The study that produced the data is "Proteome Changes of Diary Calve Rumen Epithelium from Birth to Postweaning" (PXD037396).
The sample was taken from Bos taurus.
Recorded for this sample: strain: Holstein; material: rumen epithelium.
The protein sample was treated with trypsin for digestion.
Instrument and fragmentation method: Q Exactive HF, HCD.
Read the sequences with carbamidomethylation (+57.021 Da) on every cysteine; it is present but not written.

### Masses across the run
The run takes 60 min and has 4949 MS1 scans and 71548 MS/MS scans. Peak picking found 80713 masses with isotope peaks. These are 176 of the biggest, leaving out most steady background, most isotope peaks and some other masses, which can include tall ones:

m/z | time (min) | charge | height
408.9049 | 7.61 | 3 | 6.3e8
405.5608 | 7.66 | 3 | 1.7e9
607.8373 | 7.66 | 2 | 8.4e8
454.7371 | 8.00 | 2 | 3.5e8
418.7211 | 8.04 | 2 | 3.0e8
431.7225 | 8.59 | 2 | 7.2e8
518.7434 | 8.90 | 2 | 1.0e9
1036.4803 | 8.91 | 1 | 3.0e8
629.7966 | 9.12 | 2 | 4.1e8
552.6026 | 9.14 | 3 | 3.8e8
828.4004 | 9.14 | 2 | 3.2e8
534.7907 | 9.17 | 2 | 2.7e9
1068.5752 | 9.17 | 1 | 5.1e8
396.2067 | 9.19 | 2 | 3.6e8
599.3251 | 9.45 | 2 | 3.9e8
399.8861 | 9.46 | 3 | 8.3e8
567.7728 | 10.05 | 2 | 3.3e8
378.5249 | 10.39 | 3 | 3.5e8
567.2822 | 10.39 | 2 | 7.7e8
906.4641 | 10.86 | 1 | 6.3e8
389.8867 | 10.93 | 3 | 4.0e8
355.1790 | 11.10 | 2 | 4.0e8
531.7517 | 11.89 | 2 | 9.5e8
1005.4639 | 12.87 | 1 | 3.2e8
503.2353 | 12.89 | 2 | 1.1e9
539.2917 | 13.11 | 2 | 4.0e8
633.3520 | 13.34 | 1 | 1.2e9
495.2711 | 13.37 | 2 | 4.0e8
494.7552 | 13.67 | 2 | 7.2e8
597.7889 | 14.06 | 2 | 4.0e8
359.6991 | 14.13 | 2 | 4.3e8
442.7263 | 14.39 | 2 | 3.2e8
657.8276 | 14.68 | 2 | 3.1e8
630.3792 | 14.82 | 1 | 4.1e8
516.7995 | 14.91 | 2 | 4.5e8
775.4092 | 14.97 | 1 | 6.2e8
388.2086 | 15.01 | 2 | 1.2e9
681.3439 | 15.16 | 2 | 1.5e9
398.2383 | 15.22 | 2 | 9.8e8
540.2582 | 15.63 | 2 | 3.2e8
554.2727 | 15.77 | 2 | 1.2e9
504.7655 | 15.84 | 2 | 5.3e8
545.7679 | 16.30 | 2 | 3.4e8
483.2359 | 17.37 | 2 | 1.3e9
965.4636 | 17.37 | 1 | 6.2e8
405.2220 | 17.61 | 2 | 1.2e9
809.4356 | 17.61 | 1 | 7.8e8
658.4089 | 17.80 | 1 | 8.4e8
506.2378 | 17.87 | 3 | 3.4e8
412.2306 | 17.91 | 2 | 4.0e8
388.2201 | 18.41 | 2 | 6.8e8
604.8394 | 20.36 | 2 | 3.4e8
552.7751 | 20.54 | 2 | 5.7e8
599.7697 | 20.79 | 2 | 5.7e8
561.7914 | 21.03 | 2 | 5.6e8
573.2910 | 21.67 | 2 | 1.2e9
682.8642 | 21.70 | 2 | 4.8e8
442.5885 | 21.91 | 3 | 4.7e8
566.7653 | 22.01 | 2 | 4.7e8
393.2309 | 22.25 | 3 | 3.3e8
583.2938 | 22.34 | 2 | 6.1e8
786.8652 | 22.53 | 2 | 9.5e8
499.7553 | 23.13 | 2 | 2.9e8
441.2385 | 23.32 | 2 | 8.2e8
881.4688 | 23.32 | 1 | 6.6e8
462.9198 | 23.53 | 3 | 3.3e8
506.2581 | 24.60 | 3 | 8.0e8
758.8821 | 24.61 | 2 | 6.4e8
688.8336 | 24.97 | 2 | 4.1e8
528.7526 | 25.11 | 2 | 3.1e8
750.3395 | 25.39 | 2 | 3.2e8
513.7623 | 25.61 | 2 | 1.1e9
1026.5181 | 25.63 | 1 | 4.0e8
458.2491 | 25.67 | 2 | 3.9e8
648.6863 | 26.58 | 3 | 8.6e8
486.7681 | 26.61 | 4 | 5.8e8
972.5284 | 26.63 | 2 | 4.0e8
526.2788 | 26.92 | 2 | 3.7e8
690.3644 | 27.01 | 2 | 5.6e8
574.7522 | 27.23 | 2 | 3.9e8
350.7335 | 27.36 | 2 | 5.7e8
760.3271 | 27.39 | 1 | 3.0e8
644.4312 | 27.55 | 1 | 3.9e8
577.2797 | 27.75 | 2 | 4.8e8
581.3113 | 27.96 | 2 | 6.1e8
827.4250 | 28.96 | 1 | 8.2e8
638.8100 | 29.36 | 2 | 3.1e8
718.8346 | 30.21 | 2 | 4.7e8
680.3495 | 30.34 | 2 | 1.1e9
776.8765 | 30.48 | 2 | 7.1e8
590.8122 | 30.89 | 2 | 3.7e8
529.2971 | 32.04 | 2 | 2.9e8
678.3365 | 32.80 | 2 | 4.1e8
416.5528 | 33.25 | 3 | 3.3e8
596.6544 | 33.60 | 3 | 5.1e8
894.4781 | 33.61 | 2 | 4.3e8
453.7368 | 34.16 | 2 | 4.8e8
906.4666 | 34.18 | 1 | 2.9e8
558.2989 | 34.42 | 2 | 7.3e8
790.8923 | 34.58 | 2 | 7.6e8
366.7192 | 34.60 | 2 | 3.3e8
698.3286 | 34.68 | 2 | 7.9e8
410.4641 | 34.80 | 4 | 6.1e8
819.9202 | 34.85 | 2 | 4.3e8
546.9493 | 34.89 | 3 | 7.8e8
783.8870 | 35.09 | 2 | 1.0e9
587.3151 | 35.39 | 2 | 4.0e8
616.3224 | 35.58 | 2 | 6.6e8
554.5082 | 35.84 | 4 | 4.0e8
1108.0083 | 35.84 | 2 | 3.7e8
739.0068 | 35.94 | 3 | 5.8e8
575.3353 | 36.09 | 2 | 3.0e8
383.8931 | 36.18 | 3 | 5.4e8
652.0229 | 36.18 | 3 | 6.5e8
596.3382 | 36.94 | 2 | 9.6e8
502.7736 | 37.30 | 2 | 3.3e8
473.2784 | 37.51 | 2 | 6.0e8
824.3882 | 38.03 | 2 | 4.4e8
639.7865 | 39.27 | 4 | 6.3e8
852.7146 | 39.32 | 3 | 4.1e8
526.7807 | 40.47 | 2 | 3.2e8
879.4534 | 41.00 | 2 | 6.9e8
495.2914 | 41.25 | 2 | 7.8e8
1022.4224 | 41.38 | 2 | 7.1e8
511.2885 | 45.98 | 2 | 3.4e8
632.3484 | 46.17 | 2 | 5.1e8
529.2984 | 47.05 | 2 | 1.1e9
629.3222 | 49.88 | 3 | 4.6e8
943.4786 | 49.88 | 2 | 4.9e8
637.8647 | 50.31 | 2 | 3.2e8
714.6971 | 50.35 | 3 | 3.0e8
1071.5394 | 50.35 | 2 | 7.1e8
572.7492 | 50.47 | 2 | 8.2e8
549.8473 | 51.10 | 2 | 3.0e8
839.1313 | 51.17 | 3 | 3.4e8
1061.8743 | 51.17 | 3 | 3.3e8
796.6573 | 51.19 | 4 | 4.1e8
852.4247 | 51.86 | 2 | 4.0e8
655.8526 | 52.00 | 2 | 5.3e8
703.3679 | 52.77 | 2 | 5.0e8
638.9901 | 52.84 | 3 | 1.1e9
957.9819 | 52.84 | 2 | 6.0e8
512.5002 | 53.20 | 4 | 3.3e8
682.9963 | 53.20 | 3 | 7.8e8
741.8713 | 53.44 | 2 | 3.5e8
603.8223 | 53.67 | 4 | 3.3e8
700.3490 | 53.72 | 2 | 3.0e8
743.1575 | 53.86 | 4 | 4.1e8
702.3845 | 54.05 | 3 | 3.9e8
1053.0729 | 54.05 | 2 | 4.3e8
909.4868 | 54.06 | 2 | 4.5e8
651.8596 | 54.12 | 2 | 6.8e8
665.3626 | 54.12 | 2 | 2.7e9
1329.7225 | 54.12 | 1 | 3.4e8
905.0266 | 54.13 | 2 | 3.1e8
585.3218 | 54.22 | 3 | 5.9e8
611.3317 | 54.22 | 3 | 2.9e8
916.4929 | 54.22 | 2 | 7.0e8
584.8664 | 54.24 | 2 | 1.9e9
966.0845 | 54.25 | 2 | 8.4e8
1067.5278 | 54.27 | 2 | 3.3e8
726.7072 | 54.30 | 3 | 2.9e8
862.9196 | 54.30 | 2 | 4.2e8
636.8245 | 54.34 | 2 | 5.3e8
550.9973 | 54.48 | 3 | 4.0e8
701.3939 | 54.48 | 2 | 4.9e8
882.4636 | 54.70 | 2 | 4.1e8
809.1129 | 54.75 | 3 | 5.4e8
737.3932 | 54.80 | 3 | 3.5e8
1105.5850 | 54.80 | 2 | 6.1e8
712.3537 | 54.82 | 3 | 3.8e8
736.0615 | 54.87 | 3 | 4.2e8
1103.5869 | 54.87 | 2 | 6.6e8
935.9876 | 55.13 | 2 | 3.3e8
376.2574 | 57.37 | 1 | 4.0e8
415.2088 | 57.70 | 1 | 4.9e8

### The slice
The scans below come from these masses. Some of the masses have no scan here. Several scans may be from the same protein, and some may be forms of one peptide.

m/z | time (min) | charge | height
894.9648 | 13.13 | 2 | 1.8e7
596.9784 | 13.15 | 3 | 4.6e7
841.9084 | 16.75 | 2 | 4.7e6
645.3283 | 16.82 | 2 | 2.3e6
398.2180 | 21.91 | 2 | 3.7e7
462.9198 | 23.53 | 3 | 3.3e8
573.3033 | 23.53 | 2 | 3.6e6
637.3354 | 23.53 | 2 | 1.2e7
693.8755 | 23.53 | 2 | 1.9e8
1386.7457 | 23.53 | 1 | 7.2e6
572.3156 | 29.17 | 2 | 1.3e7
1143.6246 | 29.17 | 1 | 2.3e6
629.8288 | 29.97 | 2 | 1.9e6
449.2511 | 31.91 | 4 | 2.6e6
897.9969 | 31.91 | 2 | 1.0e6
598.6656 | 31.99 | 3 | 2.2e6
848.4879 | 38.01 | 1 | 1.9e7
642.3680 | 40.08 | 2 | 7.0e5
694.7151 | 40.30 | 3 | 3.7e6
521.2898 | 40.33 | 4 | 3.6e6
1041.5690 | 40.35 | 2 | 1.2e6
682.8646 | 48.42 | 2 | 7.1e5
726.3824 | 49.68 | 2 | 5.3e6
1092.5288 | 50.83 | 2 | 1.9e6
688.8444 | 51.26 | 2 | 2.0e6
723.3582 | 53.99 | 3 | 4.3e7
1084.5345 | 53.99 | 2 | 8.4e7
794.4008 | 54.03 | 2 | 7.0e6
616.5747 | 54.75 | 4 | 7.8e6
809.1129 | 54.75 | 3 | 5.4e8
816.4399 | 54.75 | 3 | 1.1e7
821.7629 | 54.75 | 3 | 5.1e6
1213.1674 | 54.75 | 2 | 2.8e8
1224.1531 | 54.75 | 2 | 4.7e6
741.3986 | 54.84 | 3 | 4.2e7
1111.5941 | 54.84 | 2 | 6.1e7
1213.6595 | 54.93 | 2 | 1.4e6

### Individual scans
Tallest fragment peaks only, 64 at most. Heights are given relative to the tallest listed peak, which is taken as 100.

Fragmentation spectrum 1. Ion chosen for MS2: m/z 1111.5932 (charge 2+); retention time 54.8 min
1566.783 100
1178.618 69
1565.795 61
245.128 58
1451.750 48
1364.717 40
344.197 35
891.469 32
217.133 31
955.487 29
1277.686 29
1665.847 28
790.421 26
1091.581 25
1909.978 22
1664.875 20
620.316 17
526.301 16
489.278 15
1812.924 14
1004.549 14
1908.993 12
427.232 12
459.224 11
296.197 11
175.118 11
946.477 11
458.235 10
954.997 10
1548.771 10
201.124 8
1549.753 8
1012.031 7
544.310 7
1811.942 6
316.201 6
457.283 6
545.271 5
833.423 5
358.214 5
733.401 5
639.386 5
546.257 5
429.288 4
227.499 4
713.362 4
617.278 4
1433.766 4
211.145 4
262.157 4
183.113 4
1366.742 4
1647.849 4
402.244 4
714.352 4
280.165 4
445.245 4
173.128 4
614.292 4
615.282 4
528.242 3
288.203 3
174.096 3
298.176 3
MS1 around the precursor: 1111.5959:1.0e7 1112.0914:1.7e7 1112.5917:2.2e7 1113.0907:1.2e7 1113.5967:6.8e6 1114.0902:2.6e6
Match: ISLPFVNSSVSSLTGLMSNIR
Estimated confidence: 99%
Identified fragments:
a2+: 173.128
y1+: 175.118
b2-H2O+: 183.113
b2+: 201.124
int LP: 211.145
int PF-CO: 217.133
int PF: 245.128
int SLP-H2O: 280.165
y2+: 288.203
b3-H2O+: 296.197
int SLP: 298.176
int PFV: 344.197
int LPF: 358.214
y3+: 402.244
int SLPF: 445.245
int LPFV: 457.283
int PFVN: 458.235
y4+: 489.278
int PFVNS: 545.271
y5+: 620.316
b6-H2O+: 639.386
y6+: 733.401
y7+: 790.421
y8+: 891.469
y18-NH3++: 946.477
y18++: 954.997
y9+: 1004.549
y10+: 1091.581
y11+: 1178.618
y12+: 1277.686
y13+: 1364.717
y14+: 1451.750
y15-NH3+: 1548.771
y15+: 1565.795
y16-NH3+: 1647.849
y16+: 1664.875
y17+: 1811.942
y18+: 1908.993

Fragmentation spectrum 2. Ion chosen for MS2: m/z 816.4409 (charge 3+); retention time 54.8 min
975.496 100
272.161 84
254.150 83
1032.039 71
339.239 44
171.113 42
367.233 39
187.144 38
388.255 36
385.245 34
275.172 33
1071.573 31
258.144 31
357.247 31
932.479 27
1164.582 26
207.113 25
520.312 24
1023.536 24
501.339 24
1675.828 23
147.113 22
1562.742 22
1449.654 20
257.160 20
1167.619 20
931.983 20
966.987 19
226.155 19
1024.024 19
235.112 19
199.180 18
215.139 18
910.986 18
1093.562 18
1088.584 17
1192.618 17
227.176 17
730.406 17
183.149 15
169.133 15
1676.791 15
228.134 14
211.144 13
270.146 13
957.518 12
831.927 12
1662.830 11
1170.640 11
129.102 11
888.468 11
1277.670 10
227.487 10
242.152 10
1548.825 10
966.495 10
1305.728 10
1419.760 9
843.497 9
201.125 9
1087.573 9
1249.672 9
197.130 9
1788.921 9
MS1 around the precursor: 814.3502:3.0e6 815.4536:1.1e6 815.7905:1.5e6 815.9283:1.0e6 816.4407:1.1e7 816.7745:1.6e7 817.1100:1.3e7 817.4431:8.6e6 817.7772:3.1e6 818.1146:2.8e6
Match: IGTIISSLNENLVNNLNDILQK + a sodium ion in place of a proton (+21.982 Da) (site open)
Estimated confidence: 90%
Identified fragments:
y1-H2O+: 129.102
y1+: 147.113
b2+: 171.113
int TI-CO: 187.144
int TI-H2O: 197.130
int II-CO: 199.180
int IS: 201.125
int TI: 215.139
int II: 227.176
int LN: 228.134
int LQ: 242.152
b3-H2O+: 254.150
y2-H2O+: 257.160
y2-NH3+: 258.144
b3+: 272.161
y2+: 275.172
a4+: 357.247
b4-H2O+: 367.233
b4+: 385.245
y3+: 388.255
y4+: 501.339
y6+: 730.406
y14++: 831.927
y7+: 843.497
y15++: 888.468
y16++: 931.983
y16++ isotope: 932.479
y17-H2O++: 966.495
y17-NH3++: 966.987
y17++: 975.496
y18-NH3++: 1023.536
y18++: 1032.039
y9+: 1071.573
y19++: 1088.584
b11+: 1164.582
y21++: 1167.619
y10+: 1170.640
a12+: 1249.672
b12+: 1277.670
y14+: 1662.830

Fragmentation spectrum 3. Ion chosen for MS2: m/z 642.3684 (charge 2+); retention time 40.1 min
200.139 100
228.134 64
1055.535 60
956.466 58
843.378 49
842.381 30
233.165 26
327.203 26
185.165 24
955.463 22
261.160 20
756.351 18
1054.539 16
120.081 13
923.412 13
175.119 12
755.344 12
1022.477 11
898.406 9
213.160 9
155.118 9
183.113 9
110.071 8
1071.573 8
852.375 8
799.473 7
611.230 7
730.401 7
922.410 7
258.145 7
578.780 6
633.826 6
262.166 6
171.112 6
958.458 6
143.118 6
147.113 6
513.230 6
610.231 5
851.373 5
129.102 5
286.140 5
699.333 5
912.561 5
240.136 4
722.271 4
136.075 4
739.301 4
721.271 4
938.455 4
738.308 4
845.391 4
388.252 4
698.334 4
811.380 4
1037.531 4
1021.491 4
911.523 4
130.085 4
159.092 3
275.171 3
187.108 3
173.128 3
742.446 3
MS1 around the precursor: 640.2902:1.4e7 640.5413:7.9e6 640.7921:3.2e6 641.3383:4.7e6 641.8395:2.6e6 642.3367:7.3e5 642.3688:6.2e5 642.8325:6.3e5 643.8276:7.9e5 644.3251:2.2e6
Against scan 2, this peptide measures about 1163.58 Da lighter. Recurring here: scan 2's y1+, y2+, y3+, y6+ and y9+.
Match: LVNNLNDILQK
Estimated confidence: 80%
Identified fragments:
y1-H2O+: 129.102
y1-NH3+: 130.085
y1+: 147.113
a2+: 185.165
b2+: 213.160
y2-NH3+: 258.145
y2+: 275.171
b3+: 327.203
y3+: 388.252
y6+: 730.401
y9-NH3+: 1054.539
y9+: 1071.573

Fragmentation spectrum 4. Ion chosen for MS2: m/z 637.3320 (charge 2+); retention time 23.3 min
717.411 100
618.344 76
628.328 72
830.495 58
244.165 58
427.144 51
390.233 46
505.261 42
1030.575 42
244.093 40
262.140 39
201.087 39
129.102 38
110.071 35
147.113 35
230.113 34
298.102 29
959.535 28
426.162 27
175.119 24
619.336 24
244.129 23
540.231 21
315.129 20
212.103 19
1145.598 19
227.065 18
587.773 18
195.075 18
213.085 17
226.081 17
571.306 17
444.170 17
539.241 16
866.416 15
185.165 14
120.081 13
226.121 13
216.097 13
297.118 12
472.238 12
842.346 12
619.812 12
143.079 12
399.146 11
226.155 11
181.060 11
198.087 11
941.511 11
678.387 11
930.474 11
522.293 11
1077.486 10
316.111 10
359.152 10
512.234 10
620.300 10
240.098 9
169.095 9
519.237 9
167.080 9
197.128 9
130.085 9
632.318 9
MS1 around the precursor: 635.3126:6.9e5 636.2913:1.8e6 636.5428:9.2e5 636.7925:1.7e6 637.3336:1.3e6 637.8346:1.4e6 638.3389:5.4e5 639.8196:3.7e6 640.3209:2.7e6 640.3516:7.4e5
Match: QDAEIVLDKDK
Estimated confidence: 99%
Identified fragments:
y1-H2O+: 129.102
y1-NH3+: 130.085
y1+: 147.113
int AE: 201.087
a2+: 216.097
b2-H2O+: 226.081
b2-NH3+: 227.065
b2+: 244.093
y2-H2O+: 244.129
y2+: 262.140
b3-H2O+: 297.118
b3-NH3+: 298.102
b3+: 315.129
int DAE: 316.111
int DKD: 359.152
y3+: 390.233
b4-H2O+: 426.162
b4-NH3+: 427.144
b4+: 444.170
int LDKD: 472.238
y4+: 505.261
b5-H2O+: 539.241
b5-NH3+: 540.231
y5+: 618.344
parent-H2O++: 628.328
y6+: 717.411
y7+: 830.495
b8-H2O+: 866.416
y8+: 959.535
y9+: 1030.575
y10+: 1145.598

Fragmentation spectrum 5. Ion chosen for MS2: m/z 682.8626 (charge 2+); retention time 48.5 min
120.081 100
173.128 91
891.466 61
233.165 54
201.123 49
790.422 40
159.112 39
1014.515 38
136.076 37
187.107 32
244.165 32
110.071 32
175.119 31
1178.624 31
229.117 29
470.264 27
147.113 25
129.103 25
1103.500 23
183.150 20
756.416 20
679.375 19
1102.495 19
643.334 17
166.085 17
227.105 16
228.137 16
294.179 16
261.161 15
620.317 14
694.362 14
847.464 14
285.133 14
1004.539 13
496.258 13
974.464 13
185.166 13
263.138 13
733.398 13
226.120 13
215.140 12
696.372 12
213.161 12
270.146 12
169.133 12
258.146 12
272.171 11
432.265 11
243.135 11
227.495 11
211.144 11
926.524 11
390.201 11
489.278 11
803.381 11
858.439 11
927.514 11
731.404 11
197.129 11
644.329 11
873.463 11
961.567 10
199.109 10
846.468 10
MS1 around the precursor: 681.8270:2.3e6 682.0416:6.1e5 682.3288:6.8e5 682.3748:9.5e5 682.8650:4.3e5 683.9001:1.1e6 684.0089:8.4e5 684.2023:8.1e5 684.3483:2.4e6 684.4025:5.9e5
Against scan 1, the neutral mass is about 857.46 Da lighter. The peaks in common include scan 1's y1+, y4+, y5+, y6+, y7+, y8+, y9+ and y11+.
Match: SVSSLTGLMSNIR
Estimated confidence: 99%
Identified fragments:
a2+: 159.112
y1+: 175.119
b2+: 187.107
y4+: 489.278
y5+: 620.317
y6+: 733.398
y7+: 790.422
b9-H2O+: 858.439
y8-H2O+: 873.463
y8+: 891.466
y9+: 1004.539
y11+: 1178.624

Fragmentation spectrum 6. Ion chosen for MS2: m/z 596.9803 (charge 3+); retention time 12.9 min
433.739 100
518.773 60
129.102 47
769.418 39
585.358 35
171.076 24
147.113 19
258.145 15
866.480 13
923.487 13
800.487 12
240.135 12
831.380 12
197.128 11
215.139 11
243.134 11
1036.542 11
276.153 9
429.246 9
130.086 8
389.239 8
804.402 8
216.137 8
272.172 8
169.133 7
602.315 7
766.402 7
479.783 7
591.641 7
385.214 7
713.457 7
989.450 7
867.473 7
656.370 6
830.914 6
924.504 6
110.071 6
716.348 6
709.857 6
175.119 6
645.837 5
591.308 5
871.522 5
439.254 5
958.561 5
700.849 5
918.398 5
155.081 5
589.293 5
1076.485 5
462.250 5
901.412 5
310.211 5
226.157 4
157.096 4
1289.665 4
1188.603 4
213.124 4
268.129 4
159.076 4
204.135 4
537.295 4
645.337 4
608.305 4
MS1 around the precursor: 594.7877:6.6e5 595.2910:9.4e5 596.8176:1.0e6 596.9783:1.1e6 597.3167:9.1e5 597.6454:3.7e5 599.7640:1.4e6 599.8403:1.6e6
Match: KELETDDSASKPVLEK
Estimated confidence: 99%
Identified fragments:
y1-H2O+: 129.102
y1-NH3+: 130.086
y1+: 147.113
b2-H2O+: 240.135
b2+: 258.145
y2+: 276.153
int PVL: 310.211
y3+: 389.239
int PVLE: 439.254
y9++: 479.783
y10++: 537.295
y5+: 585.358
parent-NH3+++: 591.308
parent-NH3+++ isotope: 591.641
y12++: 645.337
y12++ isotope: 645.837
b13++: 700.849
y13++: 709.857
y6+: 713.457
b6+: 716.348
y14++: 766.402
y7+: 800.487
y15++: 830.914
b7+: 831.380
y8+: 871.522
b8+: 918.398
y9+: 958.561
b9+: 989.450
b10+: 1076.485
y11+: 1188.603
y12+: 1289.665

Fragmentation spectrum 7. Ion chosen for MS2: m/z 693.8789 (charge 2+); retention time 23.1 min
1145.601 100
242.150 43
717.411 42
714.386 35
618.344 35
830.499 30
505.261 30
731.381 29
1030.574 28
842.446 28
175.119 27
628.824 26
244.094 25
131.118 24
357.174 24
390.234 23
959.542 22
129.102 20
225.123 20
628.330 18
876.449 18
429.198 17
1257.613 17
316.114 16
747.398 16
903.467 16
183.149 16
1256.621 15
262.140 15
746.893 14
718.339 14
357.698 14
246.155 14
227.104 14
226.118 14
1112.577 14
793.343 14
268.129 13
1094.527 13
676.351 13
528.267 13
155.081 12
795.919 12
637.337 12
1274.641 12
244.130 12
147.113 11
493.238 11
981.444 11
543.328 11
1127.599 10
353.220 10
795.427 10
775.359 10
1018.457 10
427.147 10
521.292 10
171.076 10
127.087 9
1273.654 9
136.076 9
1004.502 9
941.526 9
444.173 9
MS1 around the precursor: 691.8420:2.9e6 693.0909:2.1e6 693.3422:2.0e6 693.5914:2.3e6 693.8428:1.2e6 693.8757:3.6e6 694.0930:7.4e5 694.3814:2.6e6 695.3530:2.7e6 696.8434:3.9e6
Relative to scan 4, this peptide measures about 113.09 Da heavier. The two peak together, so the shorter may have broken off the longer in the ion source. Shared peaks include that scan's y3+, y4+, y5+, y6+, y7+, y8+, y9+ and y10+.
Match: IQDAEIVLDKDK
Estimated confidence: 99%
Identified fragments:
y1-H2O+: 129.102
y1+: 147.113
b2-NH3+: 225.123
b2+: 242.150
int QD: 244.094
y2-H2O+: 244.130
y2+: 262.140
int DAE: 316.114
b3+: 357.174
y3+: 390.234
int DAEI: 429.198
int QDAE: 444.173
y4+: 505.261
y5+: 618.344
y11-H2O++: 628.330
y11-NH3++: 628.824
y11++: 637.337
y6+: 717.411
y7+: 830.499
y8-H2O+: 941.526
y8+: 959.542
y9+: 1030.574
y10-H2O+: 1127.599
y10+: 1145.601
y11-NH3+: 1256.621
y11+: 1273.654

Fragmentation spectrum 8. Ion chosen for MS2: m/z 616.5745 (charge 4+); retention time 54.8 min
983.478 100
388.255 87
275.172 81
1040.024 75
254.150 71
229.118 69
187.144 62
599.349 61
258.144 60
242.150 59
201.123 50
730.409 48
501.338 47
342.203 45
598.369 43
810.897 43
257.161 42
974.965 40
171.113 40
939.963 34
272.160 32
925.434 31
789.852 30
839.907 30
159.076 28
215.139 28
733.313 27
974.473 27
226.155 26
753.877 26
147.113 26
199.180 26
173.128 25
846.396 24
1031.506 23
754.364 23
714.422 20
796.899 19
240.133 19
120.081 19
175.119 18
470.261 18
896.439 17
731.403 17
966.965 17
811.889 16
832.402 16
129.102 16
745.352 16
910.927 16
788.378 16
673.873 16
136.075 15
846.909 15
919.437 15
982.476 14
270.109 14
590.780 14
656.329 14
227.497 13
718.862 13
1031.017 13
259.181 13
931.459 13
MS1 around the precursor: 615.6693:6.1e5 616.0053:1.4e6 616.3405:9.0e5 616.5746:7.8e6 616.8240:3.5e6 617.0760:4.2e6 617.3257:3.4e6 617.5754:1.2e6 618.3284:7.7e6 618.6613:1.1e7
Compared with scan 2, the neutral mass is about 15.97 Da heavier. Shared peaks include scan 2's b2+, b3+, y1+, y2+, y3+, y4+ and y6+. Shifted by that mass, divided by the ion's charge: scan 2's y14++ to 839.907, y15++ to 896.439, y16++ to 939.963, y17++ to 983.478, y18++ to 1040.024.
Match: IGTIISSLNENLVNNLNDILQK and a calcium ion in place of two protons (+37.947 Da), position not fixed by the fragments
Estimated confidence: 90%
Identified fragments:
y1-H2O+: 129.102
y1+: 147.113
int GT: 159.076
b2+: 171.113
int IS-CO: 173.128
int TI-CO: 187.144
int IS: 201.123
int TI: 215.139
int DI: 229.118
int LQ: 242.150
b3-H2O+: 254.150
y2-H2O+: 257.161
y2-NH3+: 258.144
b3+: 272.160
y2+: 275.172
int DIL: 342.203
y3+: 388.255
y8-H2O++: 470.261
y4+: 501.338
y6+: 730.409
y14++: 839.907
y15++: 896.439
y16-NH3++: 931.459
y16++: 939.963
y17-H2O++: 974.473
y17-NH3++: 974.965
y17++: 983.478
y18-H2O++: 1031.017
y18-NH3++: 1031.506
y18++: 1040.024

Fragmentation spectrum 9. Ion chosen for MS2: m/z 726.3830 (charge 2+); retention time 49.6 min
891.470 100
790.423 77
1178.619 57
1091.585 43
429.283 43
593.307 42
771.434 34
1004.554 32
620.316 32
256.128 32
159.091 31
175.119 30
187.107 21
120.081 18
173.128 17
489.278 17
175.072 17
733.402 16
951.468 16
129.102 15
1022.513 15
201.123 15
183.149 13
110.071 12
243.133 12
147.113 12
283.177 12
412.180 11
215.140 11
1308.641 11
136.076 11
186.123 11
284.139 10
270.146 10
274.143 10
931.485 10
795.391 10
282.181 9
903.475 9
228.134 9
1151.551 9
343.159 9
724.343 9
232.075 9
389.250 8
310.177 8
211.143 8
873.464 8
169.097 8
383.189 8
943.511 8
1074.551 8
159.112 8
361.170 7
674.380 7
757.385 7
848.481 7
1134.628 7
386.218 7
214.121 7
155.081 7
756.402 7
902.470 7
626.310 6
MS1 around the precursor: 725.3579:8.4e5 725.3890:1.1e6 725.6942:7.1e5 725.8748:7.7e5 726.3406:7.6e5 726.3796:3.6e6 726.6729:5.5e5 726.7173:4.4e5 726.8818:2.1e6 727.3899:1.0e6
Relative to scan 5, this peptide measures about 87.04 Da heavier. Recurring here: scan 5's y1+, y4+, y5+, y6+, y7+, y8+, y9+ and y11+. Shifted by that mass: scan 5's b2+ to 274.143 (b3+ here).
Match: SSVSSLTGLMSNIR
Estimated confidence: 99%
Identified fragments:
int SV-CO: 159.112
int SV-H2O: 169.097
int SL-CO: 173.128
b2+: 175.072
y1+: 175.119
int SV: 187.107
int SL: 201.123
int LT: 215.140
int NI: 228.134
b3-H2O+: 256.128
b3+: 274.143
b4-H2O+: 343.159
b4+: 361.170
y4+: 489.278
y5+: 620.316
y6+: 733.402
y7+: 790.423
y8-H2O+: 873.464
y8+: 891.470
y9+: 1004.554
y10-NH3+: 1074.551
y10+: 1091.585
y11+: 1178.619

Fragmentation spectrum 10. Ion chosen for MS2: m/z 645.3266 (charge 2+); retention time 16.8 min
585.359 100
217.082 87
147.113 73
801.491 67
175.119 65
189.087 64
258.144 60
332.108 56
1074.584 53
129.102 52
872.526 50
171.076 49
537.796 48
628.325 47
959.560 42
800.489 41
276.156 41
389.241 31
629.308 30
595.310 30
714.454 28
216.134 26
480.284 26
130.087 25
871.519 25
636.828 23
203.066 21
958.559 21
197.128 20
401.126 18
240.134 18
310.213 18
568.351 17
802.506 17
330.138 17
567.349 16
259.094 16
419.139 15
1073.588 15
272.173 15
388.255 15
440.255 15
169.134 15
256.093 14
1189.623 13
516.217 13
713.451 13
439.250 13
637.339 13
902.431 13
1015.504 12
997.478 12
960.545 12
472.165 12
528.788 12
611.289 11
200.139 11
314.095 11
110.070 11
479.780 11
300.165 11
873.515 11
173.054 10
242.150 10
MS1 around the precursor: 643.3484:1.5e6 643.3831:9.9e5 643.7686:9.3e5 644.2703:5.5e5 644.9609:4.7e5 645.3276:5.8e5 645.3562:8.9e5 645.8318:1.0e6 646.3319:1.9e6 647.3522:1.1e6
Compared with scan 6, this peptide measures about 499.28 Da lighter. Shared peaks include scan 6's y2+, y3+, y5+, y6+, y7+, y8+, y9+ and y9++. Shifted by that mass: scan 6's b7+ to 332.108 (b3+ here).
Match: TDDSASKPVLEK
Estimated confidence: 90%
Identified fragments:
y1-H2O+: 129.102
y1-NH3+: 130.087
y1+: 147.113
int PV-CO: 169.134
a2+: 189.087
int PV: 197.128
int DS: 203.066
int SK: 216.134
b2+: 217.082
y2-H2O+: 258.144
y2+: 276.156
int PVL: 310.213
b3-H2O+: 314.095
b3+: 332.108
y3+: 389.241
b4-H2O+: 401.126
b4+: 419.139
b5-H2O+: 472.165
y9++: 479.780
y10-NH3++: 528.788
y5-H2O+: 567.349
y5+: 585.359
parent-NH3++: 636.828
y6+: 713.451
y7+: 800.489
y8+: 871.519
y9+: 958.559
b10-NH3+: 997.478
y10+: 1073.588

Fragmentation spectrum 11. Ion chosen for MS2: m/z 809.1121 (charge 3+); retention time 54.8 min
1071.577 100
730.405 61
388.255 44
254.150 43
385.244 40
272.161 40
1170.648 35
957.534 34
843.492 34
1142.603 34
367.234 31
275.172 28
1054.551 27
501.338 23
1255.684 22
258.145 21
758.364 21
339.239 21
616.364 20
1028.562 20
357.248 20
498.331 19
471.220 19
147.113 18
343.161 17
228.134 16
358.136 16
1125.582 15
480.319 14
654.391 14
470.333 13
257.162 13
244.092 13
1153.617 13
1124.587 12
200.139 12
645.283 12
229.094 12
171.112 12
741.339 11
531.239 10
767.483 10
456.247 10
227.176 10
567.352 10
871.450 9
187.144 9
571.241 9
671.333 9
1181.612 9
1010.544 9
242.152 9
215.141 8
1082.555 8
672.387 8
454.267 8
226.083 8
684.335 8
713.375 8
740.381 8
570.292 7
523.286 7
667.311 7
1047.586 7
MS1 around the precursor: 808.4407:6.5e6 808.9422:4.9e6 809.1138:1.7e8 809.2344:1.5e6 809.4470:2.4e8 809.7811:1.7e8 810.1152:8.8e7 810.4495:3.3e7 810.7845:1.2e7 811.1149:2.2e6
Against scan 2, the neutral mass is about 21.99 Da lighter. Recurring here: that scan's y1+, y2+, y3+, y4+, y6+, y7+, y9+ and y10+. Shifted by that mass: scan 2's b11+ to 1142.603, b12+ to 1255.684.
Match: IGTIISSLNENLVNNLNDILQK
Estimated confidence: 99%
Identified fragments:
y1+: 147.113
b2+: 171.112
int LN-CO: 200.139
int NE-H2O: 226.083
int II: 227.176
int LN: 228.134
int NN: 229.094
int NE: 244.092
b3-H2O+: 254.150
y2-H2O+: 257.162
y2-NH3+: 258.145
b3+: 272.161
y2+: 275.172
int LND: 343.161
a4+: 357.248
int NEN: 358.136
b4-H2O+: 367.234
b4+: 385.244
y3+: 388.255
int ENLV: 456.247
a5+: 470.333
int LNEN: 471.220
b5-H2O+: 480.319
b5+: 498.331
y4+: 501.338
b6-H2O+: 567.352
y5+: 616.364
b7+: 672.387
y6-NH3+: 713.375
y6+: 730.405
y7+: 843.492
y8+: 957.534
b10-H2O+: 1010.544
b10+: 1028.562
y9-NH3+: 1054.551
y9+: 1071.577
b11-H2O+: 1124.587
b11-NH3+: 1125.582
b11+: 1142.603
y10-NH3+: 1153.617
y10+: 1170.648
b12+: 1255.684

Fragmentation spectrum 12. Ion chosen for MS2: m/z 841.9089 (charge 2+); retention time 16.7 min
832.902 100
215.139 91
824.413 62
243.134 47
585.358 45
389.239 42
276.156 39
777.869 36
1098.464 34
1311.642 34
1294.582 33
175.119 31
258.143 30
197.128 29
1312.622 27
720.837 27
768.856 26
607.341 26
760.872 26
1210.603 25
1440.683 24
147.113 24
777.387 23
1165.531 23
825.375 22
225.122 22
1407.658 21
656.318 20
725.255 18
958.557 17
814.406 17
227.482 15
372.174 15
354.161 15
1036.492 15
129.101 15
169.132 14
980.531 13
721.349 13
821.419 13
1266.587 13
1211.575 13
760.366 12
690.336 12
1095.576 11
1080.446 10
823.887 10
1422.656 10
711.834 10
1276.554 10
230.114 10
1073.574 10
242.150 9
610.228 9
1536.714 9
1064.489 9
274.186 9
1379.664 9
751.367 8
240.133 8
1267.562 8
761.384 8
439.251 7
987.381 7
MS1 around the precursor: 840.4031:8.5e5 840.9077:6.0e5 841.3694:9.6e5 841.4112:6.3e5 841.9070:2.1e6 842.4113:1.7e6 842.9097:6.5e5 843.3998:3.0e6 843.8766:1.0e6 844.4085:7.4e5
Compared with scan 6, this peptide measures about 106.12 Da lighter. The peaks in common include scan 6's y1+, y2+, y3+, y5+ and y9+. Shifted by that mass: that scan's b6+ to 610.228 (b5+ here), b7+ to 725.255 (b6+ here).
Match: ELETDDSASKPVLEK with a sodium ion in place of a proton (+21.982 Da) (unlocalised)
Estimated confidence: 90%
Identified fragments:
y1-H2O+: 129.101
y1+: 147.113
int PV-CO: 169.132
int PV: 197.128
a2+: 215.139
b2-H2O+: 225.122
b2+: 243.134
y2-H2O+: 258.143
y2+: 276.156
b3-H2O+: 354.161
b3+: 372.174
y3+: 389.239
y5+: 585.358
b5+: 610.228
y12++: 656.318
y13-H2O++: 711.834
y13++: 720.837
b6+: 725.255
b14++: 768.856
y14++: 777.387
parent-H2O++: 832.902
y9+: 958.557
y10+: 1073.574
b10-H2O+: 1080.446
b10+: 1098.464
y11+: 1210.603
a12+: 1266.587
b12-H2O+: 1276.554
b12+: 1294.582
y12+: 1311.642
a13+: 1379.664
b13+: 1407.658
y13-H2O+: 1422.656
y13+: 1440.683
b14+: 1536.714

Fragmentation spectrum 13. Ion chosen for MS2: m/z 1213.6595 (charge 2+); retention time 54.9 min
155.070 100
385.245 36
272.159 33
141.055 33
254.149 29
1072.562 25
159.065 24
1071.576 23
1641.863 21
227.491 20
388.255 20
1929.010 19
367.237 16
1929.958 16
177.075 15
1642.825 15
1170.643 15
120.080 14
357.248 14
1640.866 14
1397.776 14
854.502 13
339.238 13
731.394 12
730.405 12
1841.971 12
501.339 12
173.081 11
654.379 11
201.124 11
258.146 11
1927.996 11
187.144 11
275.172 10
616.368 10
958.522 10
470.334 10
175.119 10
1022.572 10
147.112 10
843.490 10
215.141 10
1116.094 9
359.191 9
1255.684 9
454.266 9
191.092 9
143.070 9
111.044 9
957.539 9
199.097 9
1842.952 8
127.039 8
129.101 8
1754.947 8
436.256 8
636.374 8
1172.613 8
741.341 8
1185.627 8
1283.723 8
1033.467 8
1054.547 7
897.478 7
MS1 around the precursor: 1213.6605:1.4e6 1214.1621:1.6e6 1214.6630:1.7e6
Relative to scan 11, the neutral mass is about 0.99 Da heavier. Shared peaks include that scan's y3+, y4+, y5+, y6+, y7+, y8+, y9+ and y10+.
Match: IGTIISSLN(deam)ENLVNNLNDILQK
Estimated confidence: 75%
Close rivals: IGTIISSLNENLVNNLNDILQK at M+1, probability 15%
Either deamidation, or the instrument picked a heavier isotope.
Identified fragments (first sequence):
y1-H2O+: 129.101
y1+: 147.112
b3-H2O+: 254.149
y2-NH3+: 258.146
b3+: 272.159
y2+: 275.172
a4+: 357.248
b4-H2O+: 367.237
b4+: 385.245
y3+: 388.255
y4+: 501.339
y5+: 616.368
b7-H2O+: 654.379
y6+: 730.405
y7+: 843.490
y8+: 957.539
y9-NH3+: 1054.547
y9+: 1071.576
y10+: 1170.643
y11+: 1283.723
y12+: 1397.776
y14+: 1641.863
y15+: 1754.947
y16+: 1841.971
y17+: 1929.010

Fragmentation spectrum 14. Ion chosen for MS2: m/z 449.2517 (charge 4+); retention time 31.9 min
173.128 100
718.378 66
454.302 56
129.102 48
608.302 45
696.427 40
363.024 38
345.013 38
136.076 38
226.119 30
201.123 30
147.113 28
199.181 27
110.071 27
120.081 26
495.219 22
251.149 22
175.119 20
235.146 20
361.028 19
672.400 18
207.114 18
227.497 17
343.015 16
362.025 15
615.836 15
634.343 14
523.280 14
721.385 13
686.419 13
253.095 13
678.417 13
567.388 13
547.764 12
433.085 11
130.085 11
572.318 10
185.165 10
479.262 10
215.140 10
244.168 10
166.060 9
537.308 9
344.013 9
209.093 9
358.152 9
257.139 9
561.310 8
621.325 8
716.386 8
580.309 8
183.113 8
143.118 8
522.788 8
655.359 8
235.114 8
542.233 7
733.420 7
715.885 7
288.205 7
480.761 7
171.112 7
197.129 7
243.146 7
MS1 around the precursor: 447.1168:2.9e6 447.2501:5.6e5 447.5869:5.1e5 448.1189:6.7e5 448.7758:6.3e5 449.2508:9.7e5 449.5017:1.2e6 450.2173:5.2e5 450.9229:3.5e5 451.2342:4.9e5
Match: ILHDEILNKPMETLK
Estimated confidence: 99%
Identified fragments:
immonium H: 110.071
y1-H2O+: 129.102
y1-NH3+: 130.085
y1+: 147.113
a2+: 199.181
b4+: 479.262
y8++: 480.761
int LHDE: 495.219
y13+++: 523.280
y9++: 537.308
a5+: 580.309
b5+: 608.302
y5+: 621.325
y12++: 715.885
y12++ isotope: 716.386
y6+: 718.378
b6+: 721.385

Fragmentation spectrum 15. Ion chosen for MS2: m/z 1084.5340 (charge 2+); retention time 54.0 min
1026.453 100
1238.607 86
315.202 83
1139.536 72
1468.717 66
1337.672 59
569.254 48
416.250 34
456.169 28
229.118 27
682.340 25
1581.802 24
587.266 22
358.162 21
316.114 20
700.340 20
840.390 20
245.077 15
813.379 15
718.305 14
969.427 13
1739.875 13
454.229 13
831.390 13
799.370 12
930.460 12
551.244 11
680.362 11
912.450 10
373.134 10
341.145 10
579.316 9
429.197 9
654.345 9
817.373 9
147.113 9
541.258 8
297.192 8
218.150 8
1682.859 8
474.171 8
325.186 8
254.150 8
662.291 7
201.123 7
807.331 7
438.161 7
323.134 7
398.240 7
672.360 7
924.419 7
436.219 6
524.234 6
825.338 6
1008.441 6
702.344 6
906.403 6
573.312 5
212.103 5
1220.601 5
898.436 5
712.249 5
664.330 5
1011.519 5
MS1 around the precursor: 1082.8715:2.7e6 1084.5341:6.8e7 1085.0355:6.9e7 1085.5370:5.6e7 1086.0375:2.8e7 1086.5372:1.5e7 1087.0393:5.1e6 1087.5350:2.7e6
Match: IDEAGTLMVVLGECTYTPAK
Estimated confidence: 99%
Identified fragments:
y1+: 147.113
a2+: 201.123
y2+: 218.150
b2+: 229.118
int DE: 245.077
y3-H2O+: 297.192
y3+: 315.202
int DEA: 316.114
b3+: 358.162
int DEAG: 373.134
y4-H2O+: 398.240
y4+: 416.250
b4+: 429.197
b6-H2O+: 569.254
y5+: 579.316
b6+: 587.266
y6+: 680.362
b7-H2O+: 682.340
b8-H2O+: 813.379
b8+: 831.390
y7+: 840.390
b9-H2O+: 912.450
b9+: 930.460
y8+: 969.427
y9-H2O+: 1008.441
b10-H2O+: 1011.519
y9+: 1026.453
y10+: 1139.536
y11-H2O+: 1220.601
y11+: 1238.607
y12+: 1337.672
y13+: 1468.717
y14+: 1581.802
y15+: 1682.859
y16+: 1739.875

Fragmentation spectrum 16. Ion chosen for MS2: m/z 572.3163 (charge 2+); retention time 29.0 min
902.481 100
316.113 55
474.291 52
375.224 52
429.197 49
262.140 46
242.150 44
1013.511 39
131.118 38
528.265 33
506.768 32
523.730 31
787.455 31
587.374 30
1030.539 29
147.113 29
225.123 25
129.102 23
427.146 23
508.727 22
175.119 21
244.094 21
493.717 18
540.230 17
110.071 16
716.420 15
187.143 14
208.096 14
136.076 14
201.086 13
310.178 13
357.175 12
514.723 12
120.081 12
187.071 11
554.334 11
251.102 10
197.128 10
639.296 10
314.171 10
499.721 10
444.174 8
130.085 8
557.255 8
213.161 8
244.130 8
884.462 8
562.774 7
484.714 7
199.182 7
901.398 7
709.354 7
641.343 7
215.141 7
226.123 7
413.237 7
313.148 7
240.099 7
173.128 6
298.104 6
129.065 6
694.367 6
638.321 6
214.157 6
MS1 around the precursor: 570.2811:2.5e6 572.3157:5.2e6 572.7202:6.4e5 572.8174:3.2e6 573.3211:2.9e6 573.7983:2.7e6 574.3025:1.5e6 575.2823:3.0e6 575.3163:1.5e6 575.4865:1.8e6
Against scan 7, this peptide measures about 243.13 Da lighter. Shared peaks include that scan's b2+, b3+, y1+ and y2+. Moved by the same mass: that scan's y5+ to 375.224 (y3+ here), y6+ to 474.291 (y4+ here), y7+ to 587.374 (y5+ here), y8+ to 716.420 (y6+ here), y9+ to 787.455 (y7+ here).
Match: IQDAEIVLDK
Estimated confidence: 99%
Identified fragments:
y1-H2O+: 129.102
y1-NH3+: 130.085
y1+: 147.113
int DA: 187.071
int AE: 201.086
int IV: 213.161
a2+: 214.157
b2-NH3+: 225.123
b2+: 242.150
int QD: 244.094
y2-H2O+: 244.130
y2+: 262.140
int DAE-H2O: 298.104
int AEI: 314.171
int DAE: 316.113
b3+: 357.175
y3+: 375.224
int AEIV: 413.237
int DAEI: 429.197
int QDAE: 444.174
y4+: 474.291
y9-H2O++: 506.768
b5-NH3+: 540.230
b5+: 557.255
y5+: 587.374
y6+: 716.420
y7+: 787.455
y8-H2O+: 884.462
y8+: 902.481
y9-NH3+: 1013.511
y9+: 1030.539

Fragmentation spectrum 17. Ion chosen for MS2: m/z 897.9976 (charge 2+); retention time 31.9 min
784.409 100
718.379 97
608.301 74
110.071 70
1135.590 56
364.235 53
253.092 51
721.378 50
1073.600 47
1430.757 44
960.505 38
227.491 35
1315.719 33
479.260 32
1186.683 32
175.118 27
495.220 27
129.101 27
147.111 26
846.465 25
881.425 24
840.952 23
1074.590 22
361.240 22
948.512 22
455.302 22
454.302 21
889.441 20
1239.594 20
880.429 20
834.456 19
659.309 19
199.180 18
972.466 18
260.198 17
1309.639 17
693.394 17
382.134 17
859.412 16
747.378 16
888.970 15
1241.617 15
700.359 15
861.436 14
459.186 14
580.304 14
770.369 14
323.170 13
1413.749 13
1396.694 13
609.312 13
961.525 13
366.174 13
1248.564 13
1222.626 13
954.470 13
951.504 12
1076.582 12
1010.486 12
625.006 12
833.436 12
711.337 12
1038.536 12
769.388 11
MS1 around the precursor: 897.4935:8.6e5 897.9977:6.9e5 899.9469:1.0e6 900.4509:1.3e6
Match: ILHDEILNKPMETLK at M+1
Estimated confidence: 99%
Identified fragments:
immonium H: 110.071
y1-H2O+: 129.101
y1+: 147.111
a2+: 199.180
int HD: 253.092
y2+: 260.198
y3+: 361.240
b3+: 364.235
int LHD: 366.174
int HDE: 382.134
int PMET: 459.186
b4+: 479.260
int LHDE: 495.220
a5+: 580.304
b5+: 608.301
a6+: 693.394
y6-H2O+: 700.359
y6+: 718.379
b6+: 721.378
y13++: 784.409
b7+: 834.456
y14++: 840.952
y7+: 846.465
parent-NH3++: 888.970
b8+: 948.512
y8+: 960.505
y9+: 1073.600
y10+: 1186.683
y11+: 1315.719
y12-NH3+: 1413.749
y12+: 1430.757

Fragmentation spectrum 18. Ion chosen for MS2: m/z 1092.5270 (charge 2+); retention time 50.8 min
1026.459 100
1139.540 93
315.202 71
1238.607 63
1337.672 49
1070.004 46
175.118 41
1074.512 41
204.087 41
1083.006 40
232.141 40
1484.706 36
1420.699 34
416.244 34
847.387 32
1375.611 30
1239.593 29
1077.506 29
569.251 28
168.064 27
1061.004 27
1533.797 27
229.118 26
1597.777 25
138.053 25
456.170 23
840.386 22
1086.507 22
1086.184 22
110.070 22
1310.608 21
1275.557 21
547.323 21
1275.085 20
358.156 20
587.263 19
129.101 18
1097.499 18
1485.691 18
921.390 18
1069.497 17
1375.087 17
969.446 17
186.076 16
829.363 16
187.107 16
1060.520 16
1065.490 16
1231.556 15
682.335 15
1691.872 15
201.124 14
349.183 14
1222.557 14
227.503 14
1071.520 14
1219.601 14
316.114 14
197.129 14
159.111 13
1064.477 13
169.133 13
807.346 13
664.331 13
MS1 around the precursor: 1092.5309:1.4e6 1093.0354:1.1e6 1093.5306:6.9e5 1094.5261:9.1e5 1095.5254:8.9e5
Relative to scan 15, this peptide measures about 15.99 Da heavier. Shared peaks include scan 15's y3+, y4+, y7+, y8+, y9+, y10+, y11+ and y12+. Shifted by that mass: scan 15's b8+ to 847.387, y13+ to 1484.706, y14+ to 1597.777.
Match: IDEAGTLM(ox)VVLGECTYTPAK
Estimated confidence: 99%
Identified fragments:
y1-H2O+: 129.101
a2+: 201.124
b2+: 229.118
y3+: 315.202
int DEA: 316.114
b3+: 358.156
y4+: 416.244
b6-H2O+: 569.251
b6+: 587.263
b7-H2O+: 682.335
b8-H2O+: 829.363
y7+: 840.386
b8+: 847.387
y8+: 969.446
y9+: 1026.459
y10+: 1139.540
y11+: 1238.607
y12+: 1337.672
y13+: 1484.706
y14-CH4SO+: 1533.797
y14+: 1597.777
y16-CH4SO+: 1691.872

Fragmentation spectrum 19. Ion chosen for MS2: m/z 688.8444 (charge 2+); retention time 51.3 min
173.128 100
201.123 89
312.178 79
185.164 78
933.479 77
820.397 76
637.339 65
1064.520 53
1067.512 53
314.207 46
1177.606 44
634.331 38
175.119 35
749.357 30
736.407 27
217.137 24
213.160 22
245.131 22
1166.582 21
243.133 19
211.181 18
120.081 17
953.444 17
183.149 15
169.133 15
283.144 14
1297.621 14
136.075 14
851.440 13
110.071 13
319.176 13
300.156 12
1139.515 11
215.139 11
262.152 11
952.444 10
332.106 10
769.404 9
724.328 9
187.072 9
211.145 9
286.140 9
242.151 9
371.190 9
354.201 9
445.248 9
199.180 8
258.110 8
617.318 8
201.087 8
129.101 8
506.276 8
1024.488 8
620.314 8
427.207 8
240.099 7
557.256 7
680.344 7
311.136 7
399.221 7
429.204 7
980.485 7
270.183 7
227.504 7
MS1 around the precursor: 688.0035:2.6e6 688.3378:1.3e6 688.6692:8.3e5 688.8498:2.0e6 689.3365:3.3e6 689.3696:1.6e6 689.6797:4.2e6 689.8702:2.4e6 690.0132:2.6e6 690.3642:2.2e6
Match: unassigned

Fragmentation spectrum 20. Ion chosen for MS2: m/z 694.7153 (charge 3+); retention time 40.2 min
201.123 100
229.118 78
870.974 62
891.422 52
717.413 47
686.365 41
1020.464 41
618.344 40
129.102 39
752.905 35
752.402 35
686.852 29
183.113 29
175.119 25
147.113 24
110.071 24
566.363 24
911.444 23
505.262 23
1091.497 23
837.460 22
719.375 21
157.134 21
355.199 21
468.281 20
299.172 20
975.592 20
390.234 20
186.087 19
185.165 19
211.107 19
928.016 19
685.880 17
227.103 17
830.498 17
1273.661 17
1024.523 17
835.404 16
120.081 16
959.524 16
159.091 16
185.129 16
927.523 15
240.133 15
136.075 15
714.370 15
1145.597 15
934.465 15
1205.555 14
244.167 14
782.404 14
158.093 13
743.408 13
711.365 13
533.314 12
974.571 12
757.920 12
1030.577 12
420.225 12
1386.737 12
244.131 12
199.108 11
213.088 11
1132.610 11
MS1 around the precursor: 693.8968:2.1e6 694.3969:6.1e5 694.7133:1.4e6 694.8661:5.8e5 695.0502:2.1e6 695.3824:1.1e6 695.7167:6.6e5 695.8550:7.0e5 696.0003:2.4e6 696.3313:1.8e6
Compared with scan 7, this peptide measures about 695.38 Da heavier. Shared peaks include that scan's y3+, y4+, y5+, y6+, y7+, y9+, y10+ and y11+.
Match: EVLPEKIQDAEIVLDKDK
Estimated confidence: 99%
Identified fragments:
y1-H2O+: 129.102
y1+: 147.113
a2+: 201.123
b2-H2O+: 211.107
b2+: 229.118
y2-H2O+: 244.131
int PEK: 355.199
y3+: 390.234
int LPEK: 468.281
y4+: 505.262
y5+: 618.344
int PEKIQD: 711.365
y6+: 717.413
y13++: 757.920
y7+: 830.498
y15++: 870.974
y9+: 1030.577
y10+: 1145.597
y11+: 1273.661
y12+: 1386.737

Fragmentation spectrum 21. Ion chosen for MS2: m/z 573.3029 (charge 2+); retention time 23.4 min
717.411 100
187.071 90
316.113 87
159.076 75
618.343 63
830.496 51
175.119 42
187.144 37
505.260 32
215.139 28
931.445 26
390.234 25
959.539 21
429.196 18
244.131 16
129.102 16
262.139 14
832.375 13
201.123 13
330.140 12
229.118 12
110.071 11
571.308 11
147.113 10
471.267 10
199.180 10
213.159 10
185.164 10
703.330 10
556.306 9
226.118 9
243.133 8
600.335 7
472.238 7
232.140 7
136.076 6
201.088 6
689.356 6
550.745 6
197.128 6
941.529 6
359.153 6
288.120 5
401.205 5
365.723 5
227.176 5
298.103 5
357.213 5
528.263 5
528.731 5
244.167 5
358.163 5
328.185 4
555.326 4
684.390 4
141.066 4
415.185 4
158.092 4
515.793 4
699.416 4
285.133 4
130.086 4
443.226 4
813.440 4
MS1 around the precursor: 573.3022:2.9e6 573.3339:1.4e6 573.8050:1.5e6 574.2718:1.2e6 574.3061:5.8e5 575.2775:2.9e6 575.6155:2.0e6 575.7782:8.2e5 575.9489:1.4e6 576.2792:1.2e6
Against scan 4, this peptide measures about 128.06 Da lighter. The two peak together, so the shorter may have broken off the longer in the ion source. Shared peaks include that scan's y1+, y2+, y3+, y4+, y5+, y6+, y7+ and y8+. Moved by the same mass: scan 4's b3+ to 187.071 (b2+ here), b4+ to 316.113 (b3+ here).
Match: DAEIVLDKDK
Estimated confidence: 99%
Identified fragments:
y1-H2O+: 129.102
y1-NH3+: 130.086
y1+: 147.113
a2+: 159.076
int IV-CO: 185.164
b2+: 187.071
int AE: 201.088
int LD-CO: 201.123
int IV: 213.159
int EI-CO: 215.139
int LD: 229.118
int EI: 243.133
y2-H2O+: 244.131
y2+: 262.139
a3+: 288.120
b3-H2O+: 298.103
b3+: 316.113
int VLD: 328.185
int LDK: 357.213
int DKD: 359.153
y3+: 390.234
a4+: 401.205
b4+: 429.196
y8-H2O++: 471.267
int LDKD: 472.238
y4+: 505.260
y9++: 515.793
b5+: 528.263
y5-H2O+: 600.335
y5+: 618.343
y6+: 717.411
y7+: 830.496
y8-H2O+: 941.529
y8+: 959.539

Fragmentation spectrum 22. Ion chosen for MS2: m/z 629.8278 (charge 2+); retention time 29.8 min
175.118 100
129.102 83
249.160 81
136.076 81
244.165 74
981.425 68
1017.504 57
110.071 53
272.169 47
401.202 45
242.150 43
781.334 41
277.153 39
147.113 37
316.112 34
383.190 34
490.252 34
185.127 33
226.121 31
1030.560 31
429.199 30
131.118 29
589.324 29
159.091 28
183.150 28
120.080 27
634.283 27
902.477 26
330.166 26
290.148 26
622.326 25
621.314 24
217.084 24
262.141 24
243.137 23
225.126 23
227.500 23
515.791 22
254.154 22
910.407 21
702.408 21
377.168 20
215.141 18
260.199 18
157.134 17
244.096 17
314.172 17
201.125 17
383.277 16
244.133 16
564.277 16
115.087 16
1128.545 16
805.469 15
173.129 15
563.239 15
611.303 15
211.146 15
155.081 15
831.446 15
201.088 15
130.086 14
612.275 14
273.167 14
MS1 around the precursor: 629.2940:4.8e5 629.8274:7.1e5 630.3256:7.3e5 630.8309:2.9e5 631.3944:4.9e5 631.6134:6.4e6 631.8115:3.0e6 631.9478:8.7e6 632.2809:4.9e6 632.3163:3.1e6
Relative to scan 16, the neutral mass is about 115.02 Da heavier. Recurring here: that scan's b2+. Shifted by that mass: that scan's y1+ to 262.141 (y2+ here), y2+ to 377.168 (y3+ here), y3+ to 490.252 (y4+ here), y4+ to 589.324 (y5+ here), y5+ to 702.408 (y6+ here).
Match: IQDAEIVLDKD
Estimated confidence: 99%
Identified fragments:
b2-NH3+: 225.126
b2+: 242.150
y2-H2O+: 244.133
y2+: 262.141
y3+: 377.168
y4+: 490.252
y10-H2O++: 564.277
y5+: 589.324
parent-NH3++: 621.314
y6+: 702.408
y7+: 831.446
y8+: 902.477
y9+: 1017.504
y10-NH3+: 1128.545

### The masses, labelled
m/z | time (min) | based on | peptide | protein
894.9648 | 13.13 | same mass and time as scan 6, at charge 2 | KELETDDSASKPVLEK | BSP30C
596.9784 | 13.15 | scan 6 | KELETDDSASKPVLEK | BSP30C
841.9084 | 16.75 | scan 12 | ELETDDSASKPVLEK + a sodium ion in place of a proton (+21.982 Da) (site open) | BSP30C
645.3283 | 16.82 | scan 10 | TDDSASKPVLEK | BSP30C
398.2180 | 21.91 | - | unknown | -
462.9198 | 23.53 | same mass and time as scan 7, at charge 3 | IQDAEIVLDKDK | BSP30C
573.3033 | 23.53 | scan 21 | DAEIVLDKDK | BSP30C
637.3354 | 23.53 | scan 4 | QDAEIVLDKDK | BSP30C
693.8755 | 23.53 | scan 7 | IQDAEIVLDKDK | BSP30C
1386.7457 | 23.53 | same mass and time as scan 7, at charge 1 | IQDAEIVLDKDK | BSP30C
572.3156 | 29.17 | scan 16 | IQDAEIVLDK | BSP30C
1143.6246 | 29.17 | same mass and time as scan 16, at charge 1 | IQDAEIVLDK | BSP30C
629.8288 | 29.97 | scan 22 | IQDAEIVLDKD | BSP30C
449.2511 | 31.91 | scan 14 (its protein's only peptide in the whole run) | ILHDEILNKPMETLK | SLC35A3 (rests on one peptide)
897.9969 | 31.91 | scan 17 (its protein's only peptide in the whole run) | ILHDEILNKPMETLK at M+1 | SLC35A3 (rests on one peptide)
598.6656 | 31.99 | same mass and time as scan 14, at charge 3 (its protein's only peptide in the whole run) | ILHDEILNKPMETLK | SLC35A3 (rests on one peptide)
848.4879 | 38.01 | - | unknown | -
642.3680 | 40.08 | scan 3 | LVNNLNDILQK (uncertain) | BSP30C, if the peptide is right
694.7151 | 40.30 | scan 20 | EVLPEKIQDAEIVLDKDK | BSP30C
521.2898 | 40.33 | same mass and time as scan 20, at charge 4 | EVLPEKIQDAEIVLDKDK | BSP30C
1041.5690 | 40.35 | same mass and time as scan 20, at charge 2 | EVLPEKIQDAEIVLDKDK | BSP30C
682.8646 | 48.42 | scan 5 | SVSSLTGLMSNIR | BSP30C
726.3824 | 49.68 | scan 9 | SSVSSLTGLMSNIR | BSP30C
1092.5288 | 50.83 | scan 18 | IDEAGTLM(ox)VVLGECTYTPAK | BSP30C
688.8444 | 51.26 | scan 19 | unknown | -
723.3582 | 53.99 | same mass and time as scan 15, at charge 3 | IDEAGTLMVVLGECTYTPAK | BSP30C
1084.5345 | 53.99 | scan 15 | IDEAGTLMVVLGECTYTPAK | BSP30C
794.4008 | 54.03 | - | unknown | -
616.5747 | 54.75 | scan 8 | IGTIISSLNENLVNNLNDILQK + a calcium ion in place of two protons (+37.947 Da) (site open) | BSP30C
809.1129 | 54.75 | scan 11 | IGTIISSLNENLVNNLNDILQK | BSP30C
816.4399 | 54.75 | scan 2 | IGTIISSLNENLVNNLNDILQK with a sodium ion in place of a proton (+21.982 Da); the site is not settled | BSP30C
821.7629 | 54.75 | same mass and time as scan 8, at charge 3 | IGTIISSLNENLVNNLNDILQK with a calcium ion in place of two protons (+37.947 Da); the site is not settled | BSP30C
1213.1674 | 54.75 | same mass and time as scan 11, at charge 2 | IGTIISSLNENLVNNLNDILQK | BSP30C
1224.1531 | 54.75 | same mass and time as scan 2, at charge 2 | IGTIISSLNENLVNNLNDILQK and a sodium ion in place of a proton (+21.982 Da), position not fixed by the fragments | BSP30C
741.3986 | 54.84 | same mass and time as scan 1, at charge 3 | ISLPFVNSSVSSLTGLMSNIR | BSP30C
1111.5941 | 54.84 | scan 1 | ISLPFVNSSVSSLTGLMSNIR | BSP30C
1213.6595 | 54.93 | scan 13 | IGTIISSLN(deam)ENLVNNLNDILQK (uncertain) | BSP30C

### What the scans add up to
- Scans 1, 2, 4, 5, 6, 7, 8, 9, 10, 11, 12, 13, 15, 16, 18, 20, 21 and 22: 14 peptides of BPI fold containing family A, member 2C (BSP30C, Q0PH99). These scans cover residues 36-51, 72-89, 160-200 and 223-244 of its 251 residues. Scan 3 may belong here too.